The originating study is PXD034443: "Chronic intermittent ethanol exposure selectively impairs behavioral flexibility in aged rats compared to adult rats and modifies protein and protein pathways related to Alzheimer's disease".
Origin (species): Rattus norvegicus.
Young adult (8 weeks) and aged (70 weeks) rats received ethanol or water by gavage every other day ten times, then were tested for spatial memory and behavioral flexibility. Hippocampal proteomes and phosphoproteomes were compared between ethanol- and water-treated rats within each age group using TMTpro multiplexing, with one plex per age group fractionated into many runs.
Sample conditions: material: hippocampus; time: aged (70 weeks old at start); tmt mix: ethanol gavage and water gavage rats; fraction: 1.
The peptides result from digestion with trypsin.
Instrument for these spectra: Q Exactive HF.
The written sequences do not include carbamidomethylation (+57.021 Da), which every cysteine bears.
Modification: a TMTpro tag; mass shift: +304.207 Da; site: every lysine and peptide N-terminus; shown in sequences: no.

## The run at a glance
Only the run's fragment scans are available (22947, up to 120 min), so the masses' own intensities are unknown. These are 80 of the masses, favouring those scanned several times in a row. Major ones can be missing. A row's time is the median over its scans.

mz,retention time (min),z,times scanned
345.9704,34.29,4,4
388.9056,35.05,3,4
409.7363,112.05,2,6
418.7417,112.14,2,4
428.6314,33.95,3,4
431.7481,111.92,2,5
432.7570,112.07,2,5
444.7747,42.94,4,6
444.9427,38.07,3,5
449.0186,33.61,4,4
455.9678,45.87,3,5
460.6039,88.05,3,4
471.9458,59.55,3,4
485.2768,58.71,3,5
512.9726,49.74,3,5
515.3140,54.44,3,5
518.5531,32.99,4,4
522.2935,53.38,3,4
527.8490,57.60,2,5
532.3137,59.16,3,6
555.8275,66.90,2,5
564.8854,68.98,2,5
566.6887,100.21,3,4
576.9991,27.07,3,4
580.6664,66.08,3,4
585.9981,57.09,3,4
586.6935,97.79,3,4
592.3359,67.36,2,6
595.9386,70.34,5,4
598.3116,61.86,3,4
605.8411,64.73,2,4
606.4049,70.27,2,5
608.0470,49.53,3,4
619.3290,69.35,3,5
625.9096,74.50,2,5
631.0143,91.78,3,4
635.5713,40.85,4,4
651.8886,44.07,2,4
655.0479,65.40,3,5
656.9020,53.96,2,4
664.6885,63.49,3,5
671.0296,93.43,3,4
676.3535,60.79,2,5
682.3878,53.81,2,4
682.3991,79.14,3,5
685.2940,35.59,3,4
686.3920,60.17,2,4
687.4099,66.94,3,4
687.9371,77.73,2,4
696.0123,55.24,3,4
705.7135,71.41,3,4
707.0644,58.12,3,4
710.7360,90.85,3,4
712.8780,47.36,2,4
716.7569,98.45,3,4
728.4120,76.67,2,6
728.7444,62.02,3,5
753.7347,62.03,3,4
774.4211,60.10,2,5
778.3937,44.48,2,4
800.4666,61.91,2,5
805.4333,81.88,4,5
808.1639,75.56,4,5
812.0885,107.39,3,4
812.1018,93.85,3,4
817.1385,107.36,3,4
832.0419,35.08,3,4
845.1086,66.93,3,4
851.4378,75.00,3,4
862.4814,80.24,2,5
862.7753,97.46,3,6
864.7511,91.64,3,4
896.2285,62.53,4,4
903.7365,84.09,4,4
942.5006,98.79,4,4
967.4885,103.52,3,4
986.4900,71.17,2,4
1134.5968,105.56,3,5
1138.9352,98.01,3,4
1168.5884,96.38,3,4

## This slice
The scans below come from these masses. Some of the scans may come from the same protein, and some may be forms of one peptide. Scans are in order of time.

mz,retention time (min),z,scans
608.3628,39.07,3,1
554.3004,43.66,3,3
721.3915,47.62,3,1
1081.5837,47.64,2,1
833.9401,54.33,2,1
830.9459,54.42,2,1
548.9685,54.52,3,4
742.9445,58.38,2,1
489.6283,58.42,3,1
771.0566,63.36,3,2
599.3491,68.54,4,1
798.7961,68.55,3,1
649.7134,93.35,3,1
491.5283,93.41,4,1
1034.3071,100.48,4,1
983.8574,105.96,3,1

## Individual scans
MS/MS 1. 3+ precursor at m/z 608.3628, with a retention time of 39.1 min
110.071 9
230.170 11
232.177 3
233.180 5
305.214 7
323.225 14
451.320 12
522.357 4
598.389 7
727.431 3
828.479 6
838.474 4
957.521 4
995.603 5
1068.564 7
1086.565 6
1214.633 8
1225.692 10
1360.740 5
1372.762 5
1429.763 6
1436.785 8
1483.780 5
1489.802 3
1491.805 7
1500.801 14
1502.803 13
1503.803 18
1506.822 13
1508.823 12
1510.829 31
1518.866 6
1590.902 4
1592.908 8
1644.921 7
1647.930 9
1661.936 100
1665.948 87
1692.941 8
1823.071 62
What each peak is:
* 451.32 = y(1)
* 598.39 = y(2)
* 727.43 = y(3)
* 828.48 = y(4)
* 957.52 = y(5)
* 1086.57 = y(6)
* 995.60 = b(3)
* 1225.69 = b(5)
* 1372.76 = b(6)
* 1823.07 = prec
* 305.21 = tag ion
First choice: KEETEFK
Certainty: 90%
Other candidates: -
Source protein: Microtubule-associated protein 2 (Map2, P15146)

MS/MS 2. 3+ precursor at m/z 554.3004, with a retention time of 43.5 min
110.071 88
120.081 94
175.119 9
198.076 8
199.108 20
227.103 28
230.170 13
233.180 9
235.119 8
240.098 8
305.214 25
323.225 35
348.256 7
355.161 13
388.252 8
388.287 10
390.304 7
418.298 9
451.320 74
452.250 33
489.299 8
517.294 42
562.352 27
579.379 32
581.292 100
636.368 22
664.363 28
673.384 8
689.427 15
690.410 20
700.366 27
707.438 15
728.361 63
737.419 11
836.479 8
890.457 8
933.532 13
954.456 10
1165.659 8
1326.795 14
What each peak is:
* 451.32 = y(1)
* 579.38 = y(2)
* 707.44 = y(3)
* 836.48 = y(4)
* 933.53 = y(5)
* 452.25 = b(1)
* 581.29 = b(2)
* 728.36 = b(3)
* 954.46 = b(5)
* 562.35 = y(2)-NH3
* 689.43 = y(3)-H2O
* 690.41 = y(3)-NH3
* 517.29 = b(2)-CH4SO
* 664.36 = b(3)-CH4SO
* 890.46 = b(5)-CH4SO
* 700.37 = a(3)
* 199.11 = internal PE-CO
* 227.10 = internal PE
* 355.16 = internal PEQ
* 120.08 = imm. F
* 305.21 = tag ion
First choice: M(+15.99)EFPEQQK
Certainty: 99%
Other candidates: -
Source protein: Microtubule-associated protein 2 (Map2, P15146)

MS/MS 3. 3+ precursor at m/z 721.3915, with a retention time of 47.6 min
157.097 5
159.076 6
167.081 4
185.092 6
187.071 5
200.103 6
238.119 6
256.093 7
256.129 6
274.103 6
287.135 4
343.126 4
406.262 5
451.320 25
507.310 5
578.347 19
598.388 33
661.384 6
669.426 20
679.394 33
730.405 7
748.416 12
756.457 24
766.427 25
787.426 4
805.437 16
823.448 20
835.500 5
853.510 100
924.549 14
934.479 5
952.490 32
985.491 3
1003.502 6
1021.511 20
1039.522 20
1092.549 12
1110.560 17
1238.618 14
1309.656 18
What each peak is:
* 451.32 = y(1)
* 598.39 = y(2)
* 669.43 = y(3)
* 756.46 = y(4)
* 853.51 = y(5)
* 924.55 = y(6)
* 406.26 = b(1)
* 507.31 = b(2)
* 578.35 = b(3)
* 679.39 = b(4)
* 766.43 = b(5)
* 823.45 = b(6)
* 952.49 = b(7)
* 1039.52 = b(8)
* 1110.56 = b(9)
* 1238.62 = b(10)
* 1309.66 = b(11)
* 835.50 = y(5)-H2O
* 661.38 = b(4)-H2O
* 748.42 = b(5)-H2O
* 805.44 = b(6)-H2O
* 934.48 = b(7)-H2O
* 1021.51 = b(8)-H2O
* 1092.55 = b(9)-H2O
* 157.10 = internal PS-CO
* 159.08 = internal SA
* 167.08 = internal PS-H2O
* 185.09 = internal PS
* 187.07 = internal GE
* 200.10 = internal AQ
* 238.12 = internal APS-H2O
* 256.09 = internal SGE-H2O
* 256.13 = internal APS
* 274.10 = internal SGE
* 287.14 = internal SAQ
First choice: TTATSGESAQAPSAFK
Certainty: 99%
Other candidates: -
Source protein: Microtubule-associated protein 2 (Map2, P15146)

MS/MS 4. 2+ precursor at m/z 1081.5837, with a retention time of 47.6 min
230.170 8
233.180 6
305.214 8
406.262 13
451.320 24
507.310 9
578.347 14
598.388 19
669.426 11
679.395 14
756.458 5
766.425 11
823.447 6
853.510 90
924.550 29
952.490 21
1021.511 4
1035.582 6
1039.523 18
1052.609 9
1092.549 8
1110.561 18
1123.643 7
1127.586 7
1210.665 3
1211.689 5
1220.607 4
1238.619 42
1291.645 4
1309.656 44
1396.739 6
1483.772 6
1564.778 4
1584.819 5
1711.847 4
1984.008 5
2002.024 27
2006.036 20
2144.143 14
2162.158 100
The same neutral mass as scan 3, at another charge and at about the same time. Recurring here: scan 3's b(10), b(11), y(1), y(2), y(3), y(4), y(5) and y(6).
What each peak is:
* 451.32 = y(1)
* 598.39 = y(2)
* 669.43 = y(3)
* 756.46 = y(4)
* 853.51 = y(5)
* 924.55 = y(6)
* 1052.61 = y(7)
* 1123.64 = y(8)
* 1210.67 = y(9)
* 1396.74 = y(11)
* 1483.77 = y(12)
* 1584.82 = y(13)
* 406.26 = b(1)
* 507.31 = b(2)
* 578.35 = b(3)
* 679.40 = b(4)
* 766.43 = b(5)
* 823.45 = b(6)
* 952.49 = b(7)
* 1039.52 = b(8)
* 1110.56 = b(9)
* 1238.62 = b(10)
* 1309.66 = b(11)
* 1564.78 = b(14)
* 1711.85 = b(15)
* 1035.58 = y(7)-NH3
* 1021.51 = b(8)-H2O
* 1092.55 = b(9)-H2O
* 1220.61 = b(10)-H2O
* 1291.65 = b(11)-H2O
* 2162.16 = prec
* 305.21 = tag ion
First choice: TTATSGESAQAPSAFK
Certainty: 99%
Other candidates: -
Source protein: Microtubule-associated protein 2 (Map2, P15146)

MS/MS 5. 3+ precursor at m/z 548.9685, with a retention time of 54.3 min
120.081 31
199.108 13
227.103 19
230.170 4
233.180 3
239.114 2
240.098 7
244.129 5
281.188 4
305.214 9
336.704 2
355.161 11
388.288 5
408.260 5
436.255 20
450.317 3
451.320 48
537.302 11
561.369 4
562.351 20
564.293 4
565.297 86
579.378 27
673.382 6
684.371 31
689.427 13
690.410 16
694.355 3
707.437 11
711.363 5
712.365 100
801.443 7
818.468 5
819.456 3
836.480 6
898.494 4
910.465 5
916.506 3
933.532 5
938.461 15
Relative to scan 2, the neutral mass is about 16.00 Da lighter. The peaks in common include scan 2's y(1), y(2), y(3), y(4) and y(5). Shifted by that mass: that scan's b(1) to 436.26, b(2) to 565.30, b(3) to 712.37, b(5) to 938.46.
What each peak is:
* 451.32 = y(1)
* 579.38 = y(2)
* 707.44 = y(3)
* 836.48 = y(4)
* 933.53 = y(5)
* 436.26 = b(1)
* 565.30 = b(2)
* 712.37 = b(3)
* 938.46 = b(5)
* 561.37 = y(2)-H2O
* 562.35 = y(2)-NH3
* 689.43 = y(3)-H2O
* 690.41 = y(3)-NH3
* 818.47 = y(4)-H2O
* 819.46 = y(4)-NH3
* 916.51 = y(5)-NH3
* 694.36 = b(3)-H2O
* 408.26 = a(1)
* 537.30 = a(2)
* 684.37 = a(3)
* 910.47 = a(5)
* 199.11 = internal PE-CO
* 227.10 = internal PE
* 355.16 = internal PEQ
* 120.08 = imm. F
* 305.21 = tag ion
First choice: MEFPEQQK
Certainty: 99%
Other candidates: -
Source protein: Microtubule-associated protein 2 (Map2, P15146)

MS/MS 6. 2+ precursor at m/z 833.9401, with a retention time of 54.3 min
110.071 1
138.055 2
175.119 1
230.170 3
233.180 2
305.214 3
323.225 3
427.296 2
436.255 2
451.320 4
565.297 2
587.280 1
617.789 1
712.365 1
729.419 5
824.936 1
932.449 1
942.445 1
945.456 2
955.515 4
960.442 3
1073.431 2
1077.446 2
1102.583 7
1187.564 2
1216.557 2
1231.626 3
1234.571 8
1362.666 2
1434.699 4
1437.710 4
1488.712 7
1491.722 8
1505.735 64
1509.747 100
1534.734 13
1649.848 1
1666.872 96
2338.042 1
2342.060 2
What each peak is:
* 451.32 = y(1)
* 955.52 = y(5)
* 1102.58 = y(6)
* 1231.63 = y(7)
* 436.26 = b(1)
* 565.30 = b(2)
* 712.37 = b(3)
* 960.44 = b(5)
* 1216.56 = b(7)
* 932.45 = a(5)
* 824.94 = prec-H2O²⁺
* 1666.87 = prec
* 305.21 = tag ion
First choice: MEFPEQQK + a sodium ion in place of a proton (+21.982 Da) (site open)
Certainty: 40%
Other candidates: something else 60%
Source protein: Microtubule-associated protein 2 (Map2, P15146), if the peptide is right

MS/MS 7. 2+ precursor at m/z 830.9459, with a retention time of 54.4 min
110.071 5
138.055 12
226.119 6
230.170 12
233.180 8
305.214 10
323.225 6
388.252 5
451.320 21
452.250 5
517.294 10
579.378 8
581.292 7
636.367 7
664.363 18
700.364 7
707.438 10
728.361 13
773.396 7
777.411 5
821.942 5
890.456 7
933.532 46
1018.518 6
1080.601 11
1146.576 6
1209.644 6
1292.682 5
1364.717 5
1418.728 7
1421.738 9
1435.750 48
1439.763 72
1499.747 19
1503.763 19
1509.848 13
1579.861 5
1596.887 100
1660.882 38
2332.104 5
Same neutral mass as scan 2, in a different charge state, but 11 min later. The peaks in common include scan 2's b(1), b(2), b(3), y(1), y(2), y(3) and y(5).
What each peak is:
* 451.32 = y(1)
* 579.38 = y(2)
* 707.44 = y(3)
* 933.53 = y(5)
* 1080.60 = y(6)
* 1209.64 = y(7)
* 452.25 = b(1)
* 581.29 = b(2)
* 728.36 = b(3)
* 517.29 = b(2)-CH4SO
* 664.36 = b(3)-CH4SO
* 890.46 = b(5)-CH4SO
* 1018.52 = b(6)-CH4SO
* 1146.58 = b(7)-CH4SO
* 700.36 = a(3)
* 821.94 = prec-H2O²⁺
* 1660.88 = prec
* 305.21 = tag ion
First choice: M(+15.99)EFPEQQK
Certainty: 99%
Other candidates: -
Source protein: Microtubule-associated protein 2 (Map2, P15146)

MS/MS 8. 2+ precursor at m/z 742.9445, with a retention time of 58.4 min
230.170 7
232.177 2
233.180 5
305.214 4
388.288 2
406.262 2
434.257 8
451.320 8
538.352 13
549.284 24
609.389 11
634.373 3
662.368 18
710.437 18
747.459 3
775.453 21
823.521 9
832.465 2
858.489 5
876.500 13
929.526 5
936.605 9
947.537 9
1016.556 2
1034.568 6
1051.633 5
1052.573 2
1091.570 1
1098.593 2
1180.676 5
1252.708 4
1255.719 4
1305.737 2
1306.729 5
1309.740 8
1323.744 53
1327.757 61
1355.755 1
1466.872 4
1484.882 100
What each peak is:
* 451.32 = y(1)
* 538.35 = y(2)
* 609.39 = y(3)
* 710.44 = y(4)
* 823.52 = y(5)
* 936.61 = y(6)
* 1051.63 = y(7)
* 434.26 = b(1)
* 549.28 = b(2)
* 662.37 = b(3)
* 775.45 = b(4)
* 876.50 = b(5)
* 947.54 = b(6)
* 1034.57 = b(7)
* 858.49 = b(5)-H2O
* 929.53 = b(6)-H2O
* 1016.56 = b(7)-H2O
* 406.26 = a(1)
* 634.37 = a(3)
* 747.46 = a(4)
* 1484.88 = prec
* 305.21 = tag ion
First choice: EDLLTASK
Certainty: 99%
Other candidates: -
Source protein: Microtubule-associated protein 2 (Map2, P15146)

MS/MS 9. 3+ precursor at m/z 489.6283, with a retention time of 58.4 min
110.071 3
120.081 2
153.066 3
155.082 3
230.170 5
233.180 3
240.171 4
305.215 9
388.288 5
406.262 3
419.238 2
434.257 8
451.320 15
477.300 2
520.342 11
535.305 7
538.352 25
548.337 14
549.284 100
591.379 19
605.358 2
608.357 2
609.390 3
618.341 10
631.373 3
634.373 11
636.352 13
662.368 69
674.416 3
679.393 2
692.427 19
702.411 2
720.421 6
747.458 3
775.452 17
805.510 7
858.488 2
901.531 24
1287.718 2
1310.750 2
Against scan 8, the neutral mass is about 18.01 Da lighter. Recurring here: that scan's b(1), b(2), b(3), b(4), y(1), y(2) and y(3). Shifted by that mass: that scan's b(5) to 858.49, y(4) to 692.43, y(5) to 805.51.
What each peak is:
* 451.32 = y(1)
* 538.35 = y(2)
* 609.39 = y(3)
* 692.43 = y(4)
* 805.51 = y(5)
* 434.26 = b(1)
* 549.28 = b(2)
* 662.37 = b(3)
* 775.45 = b(4)
* 858.49 = b(5)
* 520.34 = y(2)-H2O
* 591.38 = y(3)-H2O
* 674.42 = y(4)-H2O
* 406.26 = a(1)
* 634.37 = a(3)
* 747.46 = a(4)
* 155.08 = internal T(-18.01)A
* 305.22 = tag ion
First choice: EDLLT(-18.01)ASK
Certainty: 85%
Other candidates: something else 15%
Source protein: Microtubule-associated protein 2 (Map2, P15146)

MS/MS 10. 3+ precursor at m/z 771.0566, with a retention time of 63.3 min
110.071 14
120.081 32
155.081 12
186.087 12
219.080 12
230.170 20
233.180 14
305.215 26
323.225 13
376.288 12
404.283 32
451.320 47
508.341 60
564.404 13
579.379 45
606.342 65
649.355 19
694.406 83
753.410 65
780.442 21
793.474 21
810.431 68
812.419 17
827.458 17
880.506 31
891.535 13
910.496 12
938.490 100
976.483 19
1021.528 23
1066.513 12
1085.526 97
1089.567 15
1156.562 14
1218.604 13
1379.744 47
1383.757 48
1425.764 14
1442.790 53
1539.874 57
What each peak is:
* 451.32 = y(1)
* 508.34 = y(2)
* 579.38 = y(3)
* 694.41 = y(4)
* 793.47 = y(5)
* 880.51 = y(6)
* 404.28 = b(1)
* 606.34 = b(3)
* 753.41 = b(4)
* 810.43 = b(5)
* 938.49 = b(6)
* 1085.53 = b(7)
* 1156.56 = b(8)
* 1021.53 = b(7)-CH4SO
* 376.29 = a(1)
* 910.50 = a(6)
* 186.09 = internal GQ
* 219.08 = internal M(+15.99)A
* 120.08 = imm. F
* 305.22 = tag ion
First choice: VSDFGQM(+15.99)ASGMSVDAGK
Certainty: 99%
Other candidates: -
Source protein: Microtubule-associated protein 2 (Map2, P15146)

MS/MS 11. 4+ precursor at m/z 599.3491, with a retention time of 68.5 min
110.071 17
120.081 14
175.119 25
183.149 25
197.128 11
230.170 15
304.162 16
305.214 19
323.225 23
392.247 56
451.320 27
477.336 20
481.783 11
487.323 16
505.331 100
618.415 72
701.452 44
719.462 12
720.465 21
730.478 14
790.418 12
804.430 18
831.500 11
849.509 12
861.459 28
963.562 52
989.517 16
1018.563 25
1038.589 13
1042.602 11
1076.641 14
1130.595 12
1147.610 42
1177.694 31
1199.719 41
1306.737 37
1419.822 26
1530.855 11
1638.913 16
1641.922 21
What each peak is:
* 175.12 = y(1)
* 304.16 = y(2)
* 481.78 = y(5)²⁺
* 392.25 = b(1)
* 505.33 = b(2)
* 618.42 = b(3)
* 719.46 = b(4)
* 487.32 = b(2)-H2O
* 701.45 = b(4)-H2O
* 477.34 = a(2)
* 305.21 = tag ion
First choice: SILTEQLETIPKEER
Certainty: 99%
Other candidates: -
Source protein: Microtubule-associated protein 2 (Map2, P15146)

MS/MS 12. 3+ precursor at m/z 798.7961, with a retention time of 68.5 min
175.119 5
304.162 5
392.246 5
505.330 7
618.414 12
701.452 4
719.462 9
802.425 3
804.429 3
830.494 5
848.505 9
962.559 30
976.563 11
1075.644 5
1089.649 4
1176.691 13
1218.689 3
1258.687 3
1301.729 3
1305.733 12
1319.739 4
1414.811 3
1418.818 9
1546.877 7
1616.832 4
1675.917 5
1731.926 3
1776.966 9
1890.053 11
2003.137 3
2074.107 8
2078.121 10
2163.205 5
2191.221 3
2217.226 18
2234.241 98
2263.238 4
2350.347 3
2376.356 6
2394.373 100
Same neutral mass as scan 11, in a different charge state and at about the same time. The peaks in common include scan 11's b(1), b(2), b(3), b(4), y(1) and y(2).
What each peak is:
* 175.12 = y(1)
* 304.16 = y(2)
* 962.56 = y(5)
* 1075.64 = y(6)
* 1176.69 = y(7)
* 1305.73 = y(8)
* 1418.82 = y(9)
* 1546.88 = y(10)
* 1675.92 = y(11)
* 1776.97 = y(12)
* 1890.05 = y(13)
* 2003.14 = y(14)
* 392.25 = b(1)
* 505.33 = b(2)
* 618.41 = b(3)
* 719.46 = b(4)
* 848.51 = b(5)
* 976.56 = b(6)
* 1089.65 = b(7)
* 1218.69 = b(8)
* 1319.74 = b(9)
* 701.45 = b(4)-H2O
* 830.49 = b(5)-H2O
* 1301.73 = b(9)-H2O
* 1414.81 = b(10)-H2O
* 2394.37 = prec
First choice: SILTEQLETIPKEER
Certainty: 99%
Other candidates: -
Source protein: Microtubule-associated protein 2 (Map2, P15146)

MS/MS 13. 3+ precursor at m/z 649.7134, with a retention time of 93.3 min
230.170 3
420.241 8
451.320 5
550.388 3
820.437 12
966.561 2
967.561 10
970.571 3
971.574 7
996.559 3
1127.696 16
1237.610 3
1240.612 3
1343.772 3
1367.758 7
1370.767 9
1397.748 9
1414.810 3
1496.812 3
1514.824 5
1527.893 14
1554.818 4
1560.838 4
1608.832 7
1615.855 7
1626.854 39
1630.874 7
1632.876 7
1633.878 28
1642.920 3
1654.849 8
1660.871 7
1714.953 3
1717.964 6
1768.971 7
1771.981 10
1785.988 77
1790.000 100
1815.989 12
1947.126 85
What each peak is:
* 451.32 = y(1)
* 550.39 = y(2)
* 1127.70 = y(7)
* 1343.77 = y(9)
* 1414.81 = y(10)
* 1527.89 = y(11)
* 420.24 = b(1)
* 820.44 = b(5)
* 1397.75 = b(10)
* 1496.81 = b(11)
* 1947.13 = prec
First choice: DLATDLSLIEVK with a sodium ion in place of a proton (+21.982 Da) (unlocalised)
Certainty: 40%
Other candidates: something else 60%
Source protein: Microtubule-associated protein 2 (Map2, P15146), if the peptide is right

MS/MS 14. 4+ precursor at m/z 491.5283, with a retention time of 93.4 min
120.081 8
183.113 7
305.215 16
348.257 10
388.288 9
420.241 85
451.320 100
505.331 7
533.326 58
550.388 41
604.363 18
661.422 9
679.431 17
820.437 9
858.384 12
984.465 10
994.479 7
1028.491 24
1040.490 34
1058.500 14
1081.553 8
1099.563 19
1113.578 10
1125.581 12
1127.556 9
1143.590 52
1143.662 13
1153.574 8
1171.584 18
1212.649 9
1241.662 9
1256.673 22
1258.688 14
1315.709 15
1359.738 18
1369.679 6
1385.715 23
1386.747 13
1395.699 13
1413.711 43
What each peak is:
* 451.32 = y(1)
* 550.39 = y(2)
* 679.43 = y(3)
* 1258.69 = y(8)
* 1359.74 = y(9)
* 420.24 = b(1)
* 533.33 = b(2)
* 604.36 = b(3)
* 858.38 = b(5)
* 1058.50 = b(7)
* 1171.58 = b(8)
* 1413.71 = b(10)
* 661.42 = y(3)-H2O
* 1241.66 = y(8)-NH3
* 1040.49 = b(7)-H2O
* 1153.57 = b(8)-H2O
* 1395.70 = b(10)-H2O
* 505.33 = a(2)
* 1143.59 = a(8)
* 1385.72 = a(10)
* 305.22 = tag ion
First choice: DLATDLSLIEVK plus a calcium ion in place of two protons (+37.947 Da), site not determined
Certainty: 90%
Other candidates: -
Source protein: Microtubule-associated protein 2 (Map2, P15146)

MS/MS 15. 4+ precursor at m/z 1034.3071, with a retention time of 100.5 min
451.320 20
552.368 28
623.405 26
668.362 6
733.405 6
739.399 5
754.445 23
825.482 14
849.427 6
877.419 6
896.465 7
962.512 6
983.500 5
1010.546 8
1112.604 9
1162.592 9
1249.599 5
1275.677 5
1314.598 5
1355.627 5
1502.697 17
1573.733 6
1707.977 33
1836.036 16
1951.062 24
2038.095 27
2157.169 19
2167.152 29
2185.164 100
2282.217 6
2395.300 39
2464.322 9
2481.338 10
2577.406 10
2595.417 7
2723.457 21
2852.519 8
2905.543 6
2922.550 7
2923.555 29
What each peak is:
* 451.32 = y(1)
* 552.37 = y(2)
* 623.41 = y(3)
* 754.45 = y(4)
* 825.48 = y(5)
* 1112.60 = y(8)
* 849.43 = b(5)
* 962.51 = b(6)
* 1162.59 = b(8)
* 1275.68 = b(9)
* 1707.98 = b(10)
* 1836.04 = b(11)
* 1951.06 = b(12)
* 2038.10 = b(13)
* 2185.16 = b(14)
* 2282.22 = b(15)
* 2395.30 = b(16)
* 2595.42 = b(18)
* 2852.52 = b(20)
* 2923.56 = b(21)
* 1010.55 = b(13)-H2O²⁺
* 2167.15 = b(14)-H2O
* 2464.32 = b(17)-H2O
* 2577.41 = b(18)-H2O
* 2905.54 = b(21)-H2O
* 2157.17 = a(14)
* 668.36 = internal PISLEQ
First choice: GEEQTIEALKQDSFPISLEQAVTDAAMATK
Certainty: 99%
Other candidates: -
Source protein: Microtubule-associated protein 2 (Map2, P15146) (or a close relative)

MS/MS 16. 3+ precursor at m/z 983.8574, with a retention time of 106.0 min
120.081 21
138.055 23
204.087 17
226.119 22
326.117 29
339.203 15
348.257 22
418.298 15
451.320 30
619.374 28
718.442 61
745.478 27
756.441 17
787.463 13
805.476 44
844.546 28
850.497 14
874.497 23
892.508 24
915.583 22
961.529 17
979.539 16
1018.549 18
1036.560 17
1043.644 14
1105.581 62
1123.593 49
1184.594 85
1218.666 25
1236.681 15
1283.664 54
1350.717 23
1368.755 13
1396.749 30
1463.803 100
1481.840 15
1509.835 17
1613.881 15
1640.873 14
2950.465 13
What each peak is:
* 418.30 = b(1)
* 619.37 = b(3)
* 718.44 = b(4)
* 805.48 = b(5)
* 892.51 = b(6)
* 979.54 = b(7)
* 1036.56 = b(8)
* 1123.59 = b(9)
* 1236.68 = b(10)
* 1350.72 = b(11)
* 1463.80 = b(12)
* 787.46 = b(5)-H2O
* 874.50 = b(6)-H2O
* 961.53 = b(7)-H2O
* 1018.55 = b(8)-H2O
* 1105.58 = b(9)-H2O
* 1218.67 = b(10)-H2O
* 226.12 = internal PQ
* 339.20 = internal PQL
First choice: LSNVSSSGSINLLESPQLATLAEDVT
Certainty: 90%
Other candidates: -
Source protein: Microtubule-associated protein 2 (Map2, P15146)

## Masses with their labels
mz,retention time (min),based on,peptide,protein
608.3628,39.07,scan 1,KEETEFK,Map2
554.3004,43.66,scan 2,M(+15.99)EFPEQQK,Map2
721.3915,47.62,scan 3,TTATSGESAQAPSAFK,Map2
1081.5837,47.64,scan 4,TTATSGESAQAPSAFK,Map2
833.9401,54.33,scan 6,MEFPEQQK + a sodium ion in place of a proton (+21.982 Da) (site open) (only a guess),"Map2, if the peptide is right"
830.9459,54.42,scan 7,M(+15.99)EFPEQQK,Map2
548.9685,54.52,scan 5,MEFPEQQK,Map2
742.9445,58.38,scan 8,EDLLTASK,Map2
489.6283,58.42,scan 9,EDLLT(-18.01)ASK,Map2
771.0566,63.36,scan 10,VSDFGQM(+15.99)ASGMSVDAGK,Map2
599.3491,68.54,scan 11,SILTEQLETIPKEER,Map2
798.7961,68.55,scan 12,SILTEQLETIPKEER,Map2
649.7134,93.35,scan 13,"DLATDLSLIEVK plus a sodium ion in place of a proton (+21.982 Da), site not determined (only a guess)","Map2, if the peptide is right"
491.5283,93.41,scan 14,"DLATDLSLIEVK, carrying a calcium ion in place of two protons (+37.947 Da) at an undetermined site",Map2
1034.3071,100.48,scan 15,GEEQTIEALKQDSFPISLEQAVTDAAMATK,Map2 (or a close relative)
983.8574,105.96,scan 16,LSNVSSSGSINLLESPQLATLAEDVT,Map2

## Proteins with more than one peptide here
- Scans 1, 2, 3, 4, 5, 7, 8, 9, 10, 11, 12, 14, 15 and 16: 9 peptides of Microtubule-associated protein 2 (Map2, P15146). These scans cover residues 151-166, 177-183, 486-515, 910-921, 1057-1073, 1404-1418, 1513-1528 and 1828-1853 of its 1861 residues. 1 of the peptides could also come from a close relative. Scans 6 and 13 may belong here too.